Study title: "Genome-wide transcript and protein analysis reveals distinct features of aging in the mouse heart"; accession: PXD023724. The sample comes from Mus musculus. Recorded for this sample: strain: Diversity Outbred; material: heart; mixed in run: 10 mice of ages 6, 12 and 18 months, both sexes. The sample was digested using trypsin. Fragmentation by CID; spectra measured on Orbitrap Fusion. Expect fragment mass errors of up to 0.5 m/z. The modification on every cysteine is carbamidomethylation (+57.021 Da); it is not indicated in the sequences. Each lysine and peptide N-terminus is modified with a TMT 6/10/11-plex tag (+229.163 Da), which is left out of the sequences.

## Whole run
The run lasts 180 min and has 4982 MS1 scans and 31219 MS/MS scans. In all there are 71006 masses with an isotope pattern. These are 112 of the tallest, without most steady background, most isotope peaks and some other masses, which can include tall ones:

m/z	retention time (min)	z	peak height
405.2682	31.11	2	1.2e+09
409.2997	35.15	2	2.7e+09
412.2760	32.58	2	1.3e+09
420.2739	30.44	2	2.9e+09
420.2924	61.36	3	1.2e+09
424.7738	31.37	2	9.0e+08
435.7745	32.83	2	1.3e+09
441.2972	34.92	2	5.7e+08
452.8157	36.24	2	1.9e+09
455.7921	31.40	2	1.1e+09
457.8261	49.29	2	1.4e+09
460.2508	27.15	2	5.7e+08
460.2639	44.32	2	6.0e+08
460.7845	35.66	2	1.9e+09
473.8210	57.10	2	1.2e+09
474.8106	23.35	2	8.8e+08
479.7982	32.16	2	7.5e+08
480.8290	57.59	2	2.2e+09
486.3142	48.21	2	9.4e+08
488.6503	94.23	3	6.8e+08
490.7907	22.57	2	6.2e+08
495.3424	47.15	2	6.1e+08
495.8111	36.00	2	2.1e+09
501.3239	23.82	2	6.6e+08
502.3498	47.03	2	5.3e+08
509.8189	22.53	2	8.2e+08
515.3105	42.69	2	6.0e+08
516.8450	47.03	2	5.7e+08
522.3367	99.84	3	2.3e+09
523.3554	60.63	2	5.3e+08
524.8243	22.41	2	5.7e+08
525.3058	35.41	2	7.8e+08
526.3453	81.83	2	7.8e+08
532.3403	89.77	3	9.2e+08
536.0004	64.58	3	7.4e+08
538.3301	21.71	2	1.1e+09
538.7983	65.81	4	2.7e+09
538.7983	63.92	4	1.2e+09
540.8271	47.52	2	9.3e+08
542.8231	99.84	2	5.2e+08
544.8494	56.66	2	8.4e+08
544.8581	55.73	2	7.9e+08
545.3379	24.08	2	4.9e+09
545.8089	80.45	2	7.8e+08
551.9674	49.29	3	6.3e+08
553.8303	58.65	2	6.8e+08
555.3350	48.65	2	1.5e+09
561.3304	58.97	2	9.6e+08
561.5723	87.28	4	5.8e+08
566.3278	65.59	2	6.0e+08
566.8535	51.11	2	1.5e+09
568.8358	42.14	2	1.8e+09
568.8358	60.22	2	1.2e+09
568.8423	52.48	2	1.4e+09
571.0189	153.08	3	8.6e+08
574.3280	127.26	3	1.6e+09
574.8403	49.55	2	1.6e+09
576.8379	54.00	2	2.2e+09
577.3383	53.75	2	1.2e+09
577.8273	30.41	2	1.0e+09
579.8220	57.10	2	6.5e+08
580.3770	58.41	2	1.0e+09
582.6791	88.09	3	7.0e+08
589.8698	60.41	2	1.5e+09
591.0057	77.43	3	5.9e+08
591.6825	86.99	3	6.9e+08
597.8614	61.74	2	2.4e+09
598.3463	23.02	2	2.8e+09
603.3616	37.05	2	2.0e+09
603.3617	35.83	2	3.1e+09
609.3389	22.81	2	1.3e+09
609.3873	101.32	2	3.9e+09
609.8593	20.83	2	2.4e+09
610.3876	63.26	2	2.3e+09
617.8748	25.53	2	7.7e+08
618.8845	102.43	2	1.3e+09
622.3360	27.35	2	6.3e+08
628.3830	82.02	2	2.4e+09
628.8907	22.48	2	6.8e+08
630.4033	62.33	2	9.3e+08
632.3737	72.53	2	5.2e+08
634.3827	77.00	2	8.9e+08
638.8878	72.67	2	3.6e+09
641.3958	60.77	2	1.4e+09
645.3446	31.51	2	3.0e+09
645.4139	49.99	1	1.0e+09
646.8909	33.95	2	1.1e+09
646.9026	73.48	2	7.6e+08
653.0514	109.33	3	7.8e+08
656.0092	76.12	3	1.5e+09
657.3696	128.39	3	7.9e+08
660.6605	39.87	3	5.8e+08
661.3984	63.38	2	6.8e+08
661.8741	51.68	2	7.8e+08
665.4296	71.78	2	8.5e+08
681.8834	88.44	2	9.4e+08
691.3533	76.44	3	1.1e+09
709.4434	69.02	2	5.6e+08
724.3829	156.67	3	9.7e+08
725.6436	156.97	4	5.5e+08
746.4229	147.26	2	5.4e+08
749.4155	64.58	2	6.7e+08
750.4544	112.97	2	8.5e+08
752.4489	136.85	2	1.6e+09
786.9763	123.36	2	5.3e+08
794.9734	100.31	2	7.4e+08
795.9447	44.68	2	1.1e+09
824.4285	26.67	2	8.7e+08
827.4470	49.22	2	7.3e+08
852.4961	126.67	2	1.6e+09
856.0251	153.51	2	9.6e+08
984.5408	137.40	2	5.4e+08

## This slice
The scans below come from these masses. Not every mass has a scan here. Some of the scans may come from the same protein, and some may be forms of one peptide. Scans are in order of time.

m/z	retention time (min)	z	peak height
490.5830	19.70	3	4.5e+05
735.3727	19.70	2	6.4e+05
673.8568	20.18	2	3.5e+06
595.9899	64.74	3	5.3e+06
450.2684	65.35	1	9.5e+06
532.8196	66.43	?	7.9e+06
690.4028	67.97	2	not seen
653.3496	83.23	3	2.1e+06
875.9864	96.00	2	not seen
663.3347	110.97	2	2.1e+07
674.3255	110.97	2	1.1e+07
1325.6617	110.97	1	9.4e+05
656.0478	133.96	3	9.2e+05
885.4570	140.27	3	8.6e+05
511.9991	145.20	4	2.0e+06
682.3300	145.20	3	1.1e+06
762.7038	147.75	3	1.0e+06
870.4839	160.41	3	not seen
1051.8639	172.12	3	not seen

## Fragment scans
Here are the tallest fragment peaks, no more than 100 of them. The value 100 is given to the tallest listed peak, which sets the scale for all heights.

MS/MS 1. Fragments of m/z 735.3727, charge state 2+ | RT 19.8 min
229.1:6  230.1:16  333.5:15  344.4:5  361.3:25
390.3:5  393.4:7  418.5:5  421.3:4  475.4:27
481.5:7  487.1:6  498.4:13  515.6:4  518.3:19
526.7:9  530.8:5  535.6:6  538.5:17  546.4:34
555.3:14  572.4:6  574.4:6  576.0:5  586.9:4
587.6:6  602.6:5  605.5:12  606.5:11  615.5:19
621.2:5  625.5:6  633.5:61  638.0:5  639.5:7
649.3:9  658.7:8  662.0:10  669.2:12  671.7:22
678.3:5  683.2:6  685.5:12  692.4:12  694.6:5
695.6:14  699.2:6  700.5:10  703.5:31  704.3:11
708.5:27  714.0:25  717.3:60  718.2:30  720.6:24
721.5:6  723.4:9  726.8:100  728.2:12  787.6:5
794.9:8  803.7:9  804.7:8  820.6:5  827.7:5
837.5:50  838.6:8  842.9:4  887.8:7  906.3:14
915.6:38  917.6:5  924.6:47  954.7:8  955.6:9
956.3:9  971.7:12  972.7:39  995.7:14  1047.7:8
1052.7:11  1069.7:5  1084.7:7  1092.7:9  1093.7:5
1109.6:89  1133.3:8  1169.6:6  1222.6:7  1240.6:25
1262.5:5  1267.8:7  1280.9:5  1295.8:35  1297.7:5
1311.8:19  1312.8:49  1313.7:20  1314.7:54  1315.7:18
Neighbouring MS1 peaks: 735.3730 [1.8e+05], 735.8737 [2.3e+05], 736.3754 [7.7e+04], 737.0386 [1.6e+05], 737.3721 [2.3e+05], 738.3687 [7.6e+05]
Proposed peptide: MGGASPGQGPPER [very strong]
Identified fragments:
precursor-H2O 2+: 726.8
y12: 1109.6
b5: 633.5
y8: 837.5
y9: 924.6
b9: 972.7
b8: 915.6
b12: 1295.8
b4: 546.4
b3: 475.4
b1: 361.3
b5-H2O: 615.5
a1 or y6-H2O 2+: 333.5
y10: 995.7
y5 or y12 2+: 555.3
y4: 498.4
a5: 605.5
y11: 1052.7
b9-NH3: 955.6
b9-H2O: 954.7
y8 13C: 838.6
a12: 1267.8
a2: 390.3
b10: 1069.7
b7: 787.6
b2: 418.5

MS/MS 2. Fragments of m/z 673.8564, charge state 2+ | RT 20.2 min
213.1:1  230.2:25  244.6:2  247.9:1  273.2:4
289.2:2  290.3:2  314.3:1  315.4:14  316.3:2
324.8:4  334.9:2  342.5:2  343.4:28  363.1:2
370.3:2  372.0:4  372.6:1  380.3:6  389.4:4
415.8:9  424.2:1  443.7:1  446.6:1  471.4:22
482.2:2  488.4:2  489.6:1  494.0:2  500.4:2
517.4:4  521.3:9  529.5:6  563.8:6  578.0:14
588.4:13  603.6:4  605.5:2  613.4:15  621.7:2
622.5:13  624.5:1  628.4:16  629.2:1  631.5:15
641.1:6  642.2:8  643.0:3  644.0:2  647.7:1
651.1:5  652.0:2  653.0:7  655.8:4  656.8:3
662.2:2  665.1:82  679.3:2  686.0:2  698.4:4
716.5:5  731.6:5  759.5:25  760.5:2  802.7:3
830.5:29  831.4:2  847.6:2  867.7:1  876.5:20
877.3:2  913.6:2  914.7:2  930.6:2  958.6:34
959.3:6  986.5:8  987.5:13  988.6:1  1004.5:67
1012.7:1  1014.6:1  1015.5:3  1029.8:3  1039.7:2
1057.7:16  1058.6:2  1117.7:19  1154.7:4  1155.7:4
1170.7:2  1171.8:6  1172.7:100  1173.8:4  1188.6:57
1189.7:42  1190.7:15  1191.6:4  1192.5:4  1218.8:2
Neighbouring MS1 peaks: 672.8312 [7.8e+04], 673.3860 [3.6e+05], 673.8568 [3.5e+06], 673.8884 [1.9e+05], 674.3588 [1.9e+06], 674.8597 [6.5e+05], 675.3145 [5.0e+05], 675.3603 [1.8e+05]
Proposed peptide: IQCQAQVDR [very strong]
Identified fragments:
b8: 1172.7
precursor-H2O 2+: 665.1
y8: 1004.5
b6: 958.6
b5: 830.5
b1: 343.4
b4: 759.5
b2: 471.4
y7: 876.5
b7: 1057.7
b3: 631.5
b3-H2O: 613.4
a1: 315.4
y8-NH3: 987.5
y5: 588.4
y8-H2O: 986.5
y6: 716.5
b8 13C: 1173.8
b8-NH3: 1155.7
y3: 389.4
a3: 603.6
y2-NH3: 273.2
y4: 517.4
b8-H2O: 1154.7
y6-H2O: 698.4
y4-NH3: 500.4
a6: 930.6
b4 13C: 760.5
b5 13C: 831.4
b7 13C: 1058.6
y7 13C: 877.3
y8-NH3 13C: 988.6

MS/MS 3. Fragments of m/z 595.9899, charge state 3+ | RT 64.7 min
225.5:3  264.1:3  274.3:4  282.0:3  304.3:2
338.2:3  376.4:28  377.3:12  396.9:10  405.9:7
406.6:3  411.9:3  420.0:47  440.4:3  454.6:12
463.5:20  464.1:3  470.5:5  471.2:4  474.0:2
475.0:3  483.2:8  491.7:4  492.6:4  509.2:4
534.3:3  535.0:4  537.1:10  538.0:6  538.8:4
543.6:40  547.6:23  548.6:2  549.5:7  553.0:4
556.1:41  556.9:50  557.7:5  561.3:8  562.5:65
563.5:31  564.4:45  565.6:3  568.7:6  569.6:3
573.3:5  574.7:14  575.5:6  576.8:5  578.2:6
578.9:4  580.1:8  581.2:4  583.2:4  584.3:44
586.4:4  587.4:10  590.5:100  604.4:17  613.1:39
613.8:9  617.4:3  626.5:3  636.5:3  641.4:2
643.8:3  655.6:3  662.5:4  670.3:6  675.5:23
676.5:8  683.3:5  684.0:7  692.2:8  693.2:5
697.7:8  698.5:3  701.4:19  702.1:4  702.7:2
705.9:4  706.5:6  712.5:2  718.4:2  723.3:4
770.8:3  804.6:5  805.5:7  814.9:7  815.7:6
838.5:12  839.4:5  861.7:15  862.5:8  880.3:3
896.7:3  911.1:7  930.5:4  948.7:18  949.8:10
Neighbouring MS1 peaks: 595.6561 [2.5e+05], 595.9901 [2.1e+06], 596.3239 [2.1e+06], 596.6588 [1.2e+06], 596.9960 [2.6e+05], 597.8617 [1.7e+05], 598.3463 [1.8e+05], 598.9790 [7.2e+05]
Proposed peptide: FDAIYRDGGEGK [strong]
Identified fragments:
precursor-H2O 3+: 590.5
y3: 562.5
b8 2+: 584.3
y8 2+ or b7 2+: 556.1
y3 13C: 563.5
y1: 376.4

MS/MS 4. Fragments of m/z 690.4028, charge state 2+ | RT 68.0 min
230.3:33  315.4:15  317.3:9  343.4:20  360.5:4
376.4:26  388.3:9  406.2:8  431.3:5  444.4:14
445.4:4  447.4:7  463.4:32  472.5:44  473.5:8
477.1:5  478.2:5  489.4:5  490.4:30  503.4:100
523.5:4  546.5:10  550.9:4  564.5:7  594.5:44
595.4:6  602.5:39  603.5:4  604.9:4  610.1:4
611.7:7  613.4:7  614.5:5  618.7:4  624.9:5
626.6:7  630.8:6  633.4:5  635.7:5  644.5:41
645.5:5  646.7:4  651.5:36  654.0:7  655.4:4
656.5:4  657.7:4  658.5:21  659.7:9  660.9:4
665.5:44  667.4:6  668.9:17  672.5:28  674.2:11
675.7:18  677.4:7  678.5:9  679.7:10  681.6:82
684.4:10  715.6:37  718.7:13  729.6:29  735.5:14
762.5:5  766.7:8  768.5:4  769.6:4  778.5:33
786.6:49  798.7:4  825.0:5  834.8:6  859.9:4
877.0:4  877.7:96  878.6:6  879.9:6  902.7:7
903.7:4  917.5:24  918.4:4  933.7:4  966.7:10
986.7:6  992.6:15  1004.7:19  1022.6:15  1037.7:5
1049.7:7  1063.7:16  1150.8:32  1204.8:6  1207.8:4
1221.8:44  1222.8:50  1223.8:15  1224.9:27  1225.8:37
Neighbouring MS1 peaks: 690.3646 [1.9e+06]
Proposed peptide: SADVLAMSK [very strong]
Identified fragments:
b3: 503.4
y6: 877.7
precursor-H2O 2+: 681.6
b6: 786.6
y3: 594.5
y4: 665.5
b4: 602.5
b5: 715.6
y5: 778.5
y2: 463.4
y1: 376.4
b7: 917.5
b8: 1004.7
y8: 1063.7
y7: 992.6
b1: 317.3
b2: 388.3
y6 13C: 878.6
b8-H2O: 986.7
y3 13C: 595.4
b7 13C: 918.4
b4 13C: 603.5
b6-H2O: 768.5

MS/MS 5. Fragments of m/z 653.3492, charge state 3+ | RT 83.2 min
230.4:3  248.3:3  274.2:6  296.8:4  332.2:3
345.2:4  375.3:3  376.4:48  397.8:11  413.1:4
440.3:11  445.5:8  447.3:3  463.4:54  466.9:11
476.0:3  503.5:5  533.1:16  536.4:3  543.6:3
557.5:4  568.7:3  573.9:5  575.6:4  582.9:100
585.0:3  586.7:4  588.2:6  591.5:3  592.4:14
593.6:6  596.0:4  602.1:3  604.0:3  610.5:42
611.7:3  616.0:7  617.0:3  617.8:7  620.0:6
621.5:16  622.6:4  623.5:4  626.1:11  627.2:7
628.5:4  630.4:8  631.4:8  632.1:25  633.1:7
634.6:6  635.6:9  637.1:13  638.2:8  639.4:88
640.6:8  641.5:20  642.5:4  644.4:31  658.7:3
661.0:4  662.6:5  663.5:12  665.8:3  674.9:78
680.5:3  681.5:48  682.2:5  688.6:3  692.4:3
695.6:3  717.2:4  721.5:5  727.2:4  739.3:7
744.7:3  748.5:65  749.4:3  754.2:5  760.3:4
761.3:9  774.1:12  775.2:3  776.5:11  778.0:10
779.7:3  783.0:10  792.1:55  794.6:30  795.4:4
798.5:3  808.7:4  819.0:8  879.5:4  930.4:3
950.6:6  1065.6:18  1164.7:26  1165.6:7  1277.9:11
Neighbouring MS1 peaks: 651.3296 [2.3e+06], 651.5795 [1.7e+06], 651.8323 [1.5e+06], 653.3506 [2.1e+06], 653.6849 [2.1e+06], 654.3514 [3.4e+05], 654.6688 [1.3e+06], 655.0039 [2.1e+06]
Proposed peptide: VSSMSASADVLAM(ox)SK [very strong]
Identified fragments:
b10 2+: 582.9
b11 2+: 639.4
b12 2+: 674.9
b13 2+: 748.5
b14 2+: 792.1
y2: 463.4
y4: 681.5
y1: 376.4
y3: 610.5
y5: 794.6
b10: 1164.7
b9: 1065.6
y3-H2O: 592.4
y5-H2O: 776.5
b8-H2O 2+: 466.9
b7 2+: 440.3
y5 2+: 397.8
b11: 1277.9
b14-H2O 2+: 783.0
b10 13C: 1165.6
y3-H2O 13C: 593.6
b8: 950.6
b3: 503.5
b5: 721.5
y5 13C: 795.4
b7: 879.5

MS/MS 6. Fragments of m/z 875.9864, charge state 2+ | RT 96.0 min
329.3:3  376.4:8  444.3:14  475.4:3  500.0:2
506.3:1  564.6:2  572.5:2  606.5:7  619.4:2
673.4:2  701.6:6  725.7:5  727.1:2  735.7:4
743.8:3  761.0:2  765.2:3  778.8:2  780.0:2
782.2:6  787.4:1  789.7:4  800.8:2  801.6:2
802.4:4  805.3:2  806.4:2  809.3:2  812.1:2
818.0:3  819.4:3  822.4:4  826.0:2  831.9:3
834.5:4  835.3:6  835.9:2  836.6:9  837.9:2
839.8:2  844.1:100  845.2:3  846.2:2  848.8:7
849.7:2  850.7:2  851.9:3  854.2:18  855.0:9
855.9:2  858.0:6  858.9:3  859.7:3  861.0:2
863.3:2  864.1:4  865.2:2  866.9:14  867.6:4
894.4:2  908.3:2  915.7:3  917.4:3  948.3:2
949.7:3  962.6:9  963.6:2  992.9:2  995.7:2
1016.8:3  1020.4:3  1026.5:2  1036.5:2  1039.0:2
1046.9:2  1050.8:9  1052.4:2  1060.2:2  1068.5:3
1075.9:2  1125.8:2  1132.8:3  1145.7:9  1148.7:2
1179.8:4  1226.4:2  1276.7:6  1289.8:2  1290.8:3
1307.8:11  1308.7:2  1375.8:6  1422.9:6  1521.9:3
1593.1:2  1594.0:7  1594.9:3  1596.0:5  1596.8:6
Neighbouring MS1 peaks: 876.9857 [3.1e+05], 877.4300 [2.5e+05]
Proposed peptide: VDQETLTEMVK [very strong]
Identified fragments:
b2: 444.3
precursor-H2O 2+: 866.9
y9: 1307.8
y7: 1050.8
y5: 836.6
b8: 1145.7
y1: 376.4
y3: 606.5
b4: 701.6
b10: 1375.8
y10: 1422.9
b9: 1276.7
y4: 735.7
b5: 802.4
y8: 1179.8
b7: 1016.8
b1: 329.3
y6: 949.7
y9-NH3: 1290.8
b6: 915.7
b3: 572.5
y9 13C: 1308.7

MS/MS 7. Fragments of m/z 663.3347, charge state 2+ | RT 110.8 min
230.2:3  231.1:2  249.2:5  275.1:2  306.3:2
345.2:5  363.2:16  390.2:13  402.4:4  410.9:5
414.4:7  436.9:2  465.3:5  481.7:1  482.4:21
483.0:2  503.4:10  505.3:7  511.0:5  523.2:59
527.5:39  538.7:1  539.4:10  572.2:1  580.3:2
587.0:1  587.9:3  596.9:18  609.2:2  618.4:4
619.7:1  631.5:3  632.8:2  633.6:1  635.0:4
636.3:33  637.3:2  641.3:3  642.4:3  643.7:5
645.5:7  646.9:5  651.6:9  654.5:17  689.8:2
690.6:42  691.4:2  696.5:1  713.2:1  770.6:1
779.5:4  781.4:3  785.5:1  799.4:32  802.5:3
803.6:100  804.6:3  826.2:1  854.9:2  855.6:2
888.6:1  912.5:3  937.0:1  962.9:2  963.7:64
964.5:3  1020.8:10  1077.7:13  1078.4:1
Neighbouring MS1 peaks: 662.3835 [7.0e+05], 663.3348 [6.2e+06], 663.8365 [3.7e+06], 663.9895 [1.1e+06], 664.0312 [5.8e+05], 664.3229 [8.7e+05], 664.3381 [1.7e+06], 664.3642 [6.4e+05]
Proposed peptide: ALLYLCGGDD [very strong]
Identified fragments:
b5: 803.6
b6: 963.7
y5: 523.2
b4: 690.6
b3: 527.5
y6: 636.3
y7: 799.4
precursor-H2O 2+: 654.5
y4: 363.2
b8: 1077.7
b7: 1020.8
y5-H2O: 505.3
b2: 414.4
y4-H2O: 345.2
y2: 249.2
y6-H2O: 618.4
y8: 912.5
b6 13C: 964.5
b5 13C: 804.6
y7-H2O: 781.4
y6 13C: 637.3
b4 13C: 691.4

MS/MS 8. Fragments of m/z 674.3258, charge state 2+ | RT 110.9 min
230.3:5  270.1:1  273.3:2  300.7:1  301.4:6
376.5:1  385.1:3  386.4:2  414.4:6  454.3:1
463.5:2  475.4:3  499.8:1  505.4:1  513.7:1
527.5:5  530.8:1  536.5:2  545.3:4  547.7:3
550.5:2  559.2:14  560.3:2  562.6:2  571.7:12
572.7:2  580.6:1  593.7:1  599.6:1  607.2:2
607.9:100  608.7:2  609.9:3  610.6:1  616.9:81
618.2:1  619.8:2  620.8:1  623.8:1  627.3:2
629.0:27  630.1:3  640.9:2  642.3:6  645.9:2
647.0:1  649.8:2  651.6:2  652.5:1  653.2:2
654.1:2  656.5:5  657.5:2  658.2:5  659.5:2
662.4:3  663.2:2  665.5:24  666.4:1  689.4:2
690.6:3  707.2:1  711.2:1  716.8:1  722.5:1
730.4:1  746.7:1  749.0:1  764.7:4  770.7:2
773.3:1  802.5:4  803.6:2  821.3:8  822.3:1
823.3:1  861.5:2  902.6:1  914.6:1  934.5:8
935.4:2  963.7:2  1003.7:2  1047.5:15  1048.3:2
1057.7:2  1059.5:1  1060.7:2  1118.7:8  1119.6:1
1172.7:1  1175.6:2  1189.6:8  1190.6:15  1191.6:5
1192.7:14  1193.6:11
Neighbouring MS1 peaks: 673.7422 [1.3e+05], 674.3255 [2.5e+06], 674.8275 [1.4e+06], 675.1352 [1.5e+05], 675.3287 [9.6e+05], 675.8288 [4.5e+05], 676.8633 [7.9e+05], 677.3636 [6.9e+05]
Against scan 7, this peptide measures about 21.98 Da heavier. The peaks in common include scan 7's b2, b3, b4 and b5. Shifted by that mass: scan 7's y4 to 385.1, y5 to 545.3, y6 to 658.2, y7 to 821.3, y8 to 934.5.
Proposed peptide: ALLYLCGGDD with a sodium ion in place of a proton (+21.982 Da); the site is not settled [strong]
Identified fragments:
precursor-H2O 2+: 665.5
y9: 1047.5
b9: 1192.7
b9 13C: 1193.6
y7: 821.3
y8: 934.5
b1: 301.4
b2: 414.4
y6: 658.2
b3: 527.5
y5: 545.3
b4: 690.6
a4: 662.4
y4: 385.1
a1: 273.3
b5: 803.6
y8 13C: 935.4
y7 13C: 822.3

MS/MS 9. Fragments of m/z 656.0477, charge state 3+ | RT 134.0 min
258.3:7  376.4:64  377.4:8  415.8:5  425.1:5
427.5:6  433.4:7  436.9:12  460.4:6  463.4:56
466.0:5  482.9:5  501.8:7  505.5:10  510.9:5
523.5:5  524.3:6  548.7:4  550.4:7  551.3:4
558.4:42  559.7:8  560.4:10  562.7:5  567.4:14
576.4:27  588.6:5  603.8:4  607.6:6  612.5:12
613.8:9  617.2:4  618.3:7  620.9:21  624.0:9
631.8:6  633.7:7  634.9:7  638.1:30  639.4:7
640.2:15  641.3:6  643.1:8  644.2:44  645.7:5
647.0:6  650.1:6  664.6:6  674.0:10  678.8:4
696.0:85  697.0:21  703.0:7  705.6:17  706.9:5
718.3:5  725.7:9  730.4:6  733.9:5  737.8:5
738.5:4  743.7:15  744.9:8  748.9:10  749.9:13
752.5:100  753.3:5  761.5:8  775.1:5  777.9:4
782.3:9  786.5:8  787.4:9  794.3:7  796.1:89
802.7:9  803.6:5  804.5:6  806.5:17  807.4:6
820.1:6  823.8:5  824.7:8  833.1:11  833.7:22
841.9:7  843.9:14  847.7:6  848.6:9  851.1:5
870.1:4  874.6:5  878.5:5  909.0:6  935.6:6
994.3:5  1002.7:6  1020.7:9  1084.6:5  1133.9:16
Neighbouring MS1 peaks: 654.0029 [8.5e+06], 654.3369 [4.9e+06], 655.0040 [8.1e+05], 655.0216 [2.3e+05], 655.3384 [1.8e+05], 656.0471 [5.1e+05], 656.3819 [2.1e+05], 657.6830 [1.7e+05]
Proposed peptide: FTAGEIATIQELSK [very strong]
Identified fragments:
b12 2+: 752.5
b11 2+: 696.0
y1: 376.4
y2: 463.4
b9-H2O 2+ or y3-H2O: 558.4
y3: 576.4
y5: 833.7
y4: 705.6
b9: 1133.9
b12-H2O 2+: 743.7
b9 2+: 567.4
b8: 1020.7
b6: 848.6

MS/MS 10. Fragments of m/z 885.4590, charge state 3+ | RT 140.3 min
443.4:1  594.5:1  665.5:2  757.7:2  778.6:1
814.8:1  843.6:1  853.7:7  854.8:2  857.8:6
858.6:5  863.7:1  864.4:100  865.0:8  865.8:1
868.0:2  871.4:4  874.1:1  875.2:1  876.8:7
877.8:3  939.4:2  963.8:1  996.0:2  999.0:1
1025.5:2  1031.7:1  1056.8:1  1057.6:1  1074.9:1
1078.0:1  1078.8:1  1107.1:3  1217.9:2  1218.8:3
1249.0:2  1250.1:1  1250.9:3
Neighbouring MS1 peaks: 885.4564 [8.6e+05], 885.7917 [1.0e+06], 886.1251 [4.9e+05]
Proposed peptide: not identified

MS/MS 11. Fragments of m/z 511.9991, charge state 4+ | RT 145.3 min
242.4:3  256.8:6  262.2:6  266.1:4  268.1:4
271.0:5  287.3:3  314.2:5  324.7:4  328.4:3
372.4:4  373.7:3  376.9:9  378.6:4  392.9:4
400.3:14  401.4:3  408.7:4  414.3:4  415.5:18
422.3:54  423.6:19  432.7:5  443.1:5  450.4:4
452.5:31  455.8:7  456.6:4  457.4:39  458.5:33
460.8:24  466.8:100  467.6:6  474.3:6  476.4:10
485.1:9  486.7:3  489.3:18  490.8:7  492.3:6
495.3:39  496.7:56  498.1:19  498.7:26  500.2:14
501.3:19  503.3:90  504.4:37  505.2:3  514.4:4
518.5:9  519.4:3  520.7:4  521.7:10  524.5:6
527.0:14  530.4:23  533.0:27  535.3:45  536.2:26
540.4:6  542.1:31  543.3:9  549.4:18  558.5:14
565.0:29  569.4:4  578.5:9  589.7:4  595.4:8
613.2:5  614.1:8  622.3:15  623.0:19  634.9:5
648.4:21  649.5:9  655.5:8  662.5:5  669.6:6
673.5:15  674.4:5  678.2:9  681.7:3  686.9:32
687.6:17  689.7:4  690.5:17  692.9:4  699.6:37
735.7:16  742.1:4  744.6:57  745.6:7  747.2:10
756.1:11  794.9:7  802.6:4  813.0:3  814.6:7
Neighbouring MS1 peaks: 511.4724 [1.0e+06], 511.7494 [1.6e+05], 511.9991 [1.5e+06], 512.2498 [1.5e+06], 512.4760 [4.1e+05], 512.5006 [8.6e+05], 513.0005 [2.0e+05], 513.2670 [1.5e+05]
Proposed peptide: GLGTDEDSLIEIICSR + a calcium ion in place of two protons (+37.947 Da) (site open) [strong]
Identified fragments:
y12 2+: 744.6
y3: 422.3
y4: 535.3
b3: 457.4
b11 2+: 699.6
y11 2+: 686.9
y9 2+: 565.0
y5: 648.4
b11-H2O 2+: 690.5
b5: 673.5
y10 2+: 622.3
b2: 400.3
b4: 558.5
b12 2+: 756.1
y5 13C: 649.5
y2: 262.2
b5 13C: 674.4
b1: 287.3
b2 13C: 401.4

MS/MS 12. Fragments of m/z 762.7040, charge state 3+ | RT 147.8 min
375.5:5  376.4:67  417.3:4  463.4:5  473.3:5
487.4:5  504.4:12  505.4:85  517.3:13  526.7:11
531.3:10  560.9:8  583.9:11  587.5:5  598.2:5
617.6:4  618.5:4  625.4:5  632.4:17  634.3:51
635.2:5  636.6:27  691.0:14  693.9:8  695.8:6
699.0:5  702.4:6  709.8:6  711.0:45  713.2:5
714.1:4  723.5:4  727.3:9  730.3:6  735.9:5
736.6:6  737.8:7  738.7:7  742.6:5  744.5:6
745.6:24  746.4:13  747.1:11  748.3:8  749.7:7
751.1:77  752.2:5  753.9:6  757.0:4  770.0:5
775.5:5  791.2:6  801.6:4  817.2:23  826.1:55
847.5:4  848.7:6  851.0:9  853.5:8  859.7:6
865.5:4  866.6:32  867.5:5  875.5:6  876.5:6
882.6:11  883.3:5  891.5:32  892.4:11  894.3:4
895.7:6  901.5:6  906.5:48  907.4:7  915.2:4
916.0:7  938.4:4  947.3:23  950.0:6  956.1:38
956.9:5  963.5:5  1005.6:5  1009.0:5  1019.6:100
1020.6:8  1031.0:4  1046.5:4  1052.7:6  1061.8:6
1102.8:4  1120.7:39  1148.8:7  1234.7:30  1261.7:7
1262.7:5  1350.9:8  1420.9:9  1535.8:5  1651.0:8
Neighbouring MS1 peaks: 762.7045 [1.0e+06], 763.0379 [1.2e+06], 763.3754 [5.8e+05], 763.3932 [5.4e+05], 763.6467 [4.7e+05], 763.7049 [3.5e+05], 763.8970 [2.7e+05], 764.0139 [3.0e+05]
Proposed peptide: not identified

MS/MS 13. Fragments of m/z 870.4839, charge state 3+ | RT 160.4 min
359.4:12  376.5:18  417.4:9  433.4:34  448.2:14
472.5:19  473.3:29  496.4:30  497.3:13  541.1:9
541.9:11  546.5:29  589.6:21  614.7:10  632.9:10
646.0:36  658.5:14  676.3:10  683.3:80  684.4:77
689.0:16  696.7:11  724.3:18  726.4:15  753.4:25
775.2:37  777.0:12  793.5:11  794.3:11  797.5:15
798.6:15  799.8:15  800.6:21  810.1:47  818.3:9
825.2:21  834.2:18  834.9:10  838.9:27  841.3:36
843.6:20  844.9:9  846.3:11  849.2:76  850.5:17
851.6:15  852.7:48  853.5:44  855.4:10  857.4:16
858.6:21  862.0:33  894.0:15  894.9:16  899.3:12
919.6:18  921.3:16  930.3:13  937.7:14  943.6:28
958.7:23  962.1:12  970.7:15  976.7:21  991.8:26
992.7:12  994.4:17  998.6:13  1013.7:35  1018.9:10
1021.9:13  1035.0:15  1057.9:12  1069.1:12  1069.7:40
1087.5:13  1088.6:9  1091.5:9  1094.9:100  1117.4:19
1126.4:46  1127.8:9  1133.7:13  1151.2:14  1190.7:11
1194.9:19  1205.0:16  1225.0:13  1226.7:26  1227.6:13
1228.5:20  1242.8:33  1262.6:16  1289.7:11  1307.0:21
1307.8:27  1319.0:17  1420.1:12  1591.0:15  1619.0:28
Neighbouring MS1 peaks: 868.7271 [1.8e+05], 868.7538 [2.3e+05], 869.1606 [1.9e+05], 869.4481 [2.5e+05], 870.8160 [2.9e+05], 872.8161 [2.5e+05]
Proposed peptide: not identified

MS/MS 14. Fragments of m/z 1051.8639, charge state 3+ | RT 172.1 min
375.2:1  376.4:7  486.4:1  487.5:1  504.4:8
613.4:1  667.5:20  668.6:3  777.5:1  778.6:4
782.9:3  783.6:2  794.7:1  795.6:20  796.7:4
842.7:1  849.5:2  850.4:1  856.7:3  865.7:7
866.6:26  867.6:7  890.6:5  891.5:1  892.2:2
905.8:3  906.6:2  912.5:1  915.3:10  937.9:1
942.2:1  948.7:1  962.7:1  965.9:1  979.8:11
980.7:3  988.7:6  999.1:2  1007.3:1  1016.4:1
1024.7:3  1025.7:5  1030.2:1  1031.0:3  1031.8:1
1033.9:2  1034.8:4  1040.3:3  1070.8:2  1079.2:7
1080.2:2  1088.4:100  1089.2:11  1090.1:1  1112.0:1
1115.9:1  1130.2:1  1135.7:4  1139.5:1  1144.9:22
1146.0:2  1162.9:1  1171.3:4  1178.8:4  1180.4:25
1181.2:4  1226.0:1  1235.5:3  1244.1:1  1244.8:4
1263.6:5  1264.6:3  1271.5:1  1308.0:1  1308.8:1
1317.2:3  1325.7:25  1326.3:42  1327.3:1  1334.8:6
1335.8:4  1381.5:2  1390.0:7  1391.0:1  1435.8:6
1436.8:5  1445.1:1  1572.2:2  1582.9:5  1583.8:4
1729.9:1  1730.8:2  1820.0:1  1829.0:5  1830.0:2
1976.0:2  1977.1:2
Proposed peptide: YYGGGYGSTQATFM(ox)VFQALAQYQK [very strong]
Identified fragments:
b18 2+: 1088.4
y5: 866.6
b22 2+: 1325.7
b20 2+: 1180.4
b19 2+: 1144.9
y4: 795.6
y3: 667.5
y6: 979.8
b15 2+: 915.3
y2: 504.4
y5 13C: 867.6
b18-H2O 2+: 1079.2
b14 2+: 865.7
b23 2+: 1390.0
y1: 376.4
b16 2+: 988.7
b11: 1334.8
b12: 1435.8
b12 13C: 1436.8
b10: 1263.6
b6: 890.6
b15: 1829.0
b13: 1582.9
y4-NH3: 778.6
y4 13C: 796.7
b13 13C: 1583.8
y8: 1178.8
b11 13C: 1335.8
b20-H2O 2+: 1171.3
b10 13C: 1264.6
y6 13C: 980.7
b14-H2O 2+: 856.7
b13-H2O 2+: 782.9
y3 13C: 668.6
y5-NH3: 849.5
b15 13C: 1830.0
b16: 1976.0
b16 13C: 1977.1
b14 13C: 1730.8
b6 13C: 891.5
b14: 1729.9
y5-NH3 13C: 850.4

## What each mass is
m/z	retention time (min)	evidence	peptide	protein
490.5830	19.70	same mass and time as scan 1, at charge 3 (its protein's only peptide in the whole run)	MGGASPGQGPPER	Qsox1 (rests on one peptide)
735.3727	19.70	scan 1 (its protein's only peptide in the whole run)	MGGASPGQGPPER	Qsox1 (rests on one peptide)
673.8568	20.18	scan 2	IQCQAQVDR	Pygb
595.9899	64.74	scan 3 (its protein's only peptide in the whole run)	FDAIYRDGGEGK	Nom1 (rests on one peptide)
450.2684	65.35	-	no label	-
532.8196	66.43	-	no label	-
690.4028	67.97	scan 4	SADVLAMSK	Uqcrfs1
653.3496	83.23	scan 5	VSSMSASADVLAM(ox)SK	Uqcrfs1
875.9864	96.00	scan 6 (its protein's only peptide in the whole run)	VDQETLTEMVK	Lancl2 (rests on one peptide)
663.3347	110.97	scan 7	ALLYLCGGDD	Anxa2
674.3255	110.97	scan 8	ALLYLCGGDD with a sodium ion in place of a proton (+21.982 Da); the site is not settled	Anxa2
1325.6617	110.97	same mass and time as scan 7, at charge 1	ALLYLCGGDD	Anxa2
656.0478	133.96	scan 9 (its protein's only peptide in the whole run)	FTAGEIATIQELSK	Iftap (rests on one peptide)
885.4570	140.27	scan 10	no label	-
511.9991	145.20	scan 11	GLGTDEDSLIEIICSR + a calcium ion in place of two protons (+37.947 Da) (site open)	Anxa2
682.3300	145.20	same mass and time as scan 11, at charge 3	GLGTDEDSLIEIICSR + a calcium ion in place of two protons (+37.947 Da) (site open)	Anxa2
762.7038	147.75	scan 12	no label	-
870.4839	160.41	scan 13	no label	-
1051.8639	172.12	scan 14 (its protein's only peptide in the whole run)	YYGGGYGSTQATFM(ox)VFQALAQYQK	C3 of Bos taurus, a contaminant (rests on one peptide)

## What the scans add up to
- Scans 4 and 5: 2 peptides of Cytochrome b-c1 complex subunit Rieske, mitochondrial (Uqcrfs1, Q9CR68). These scans cover residues 137-151 of its 274 residues.
- Scans 7, 8 and 11: 2 peptides of Annexin A2 (Anxa2, P07356). These scans cover residues 120-135 and 330-339 of its 339 residues.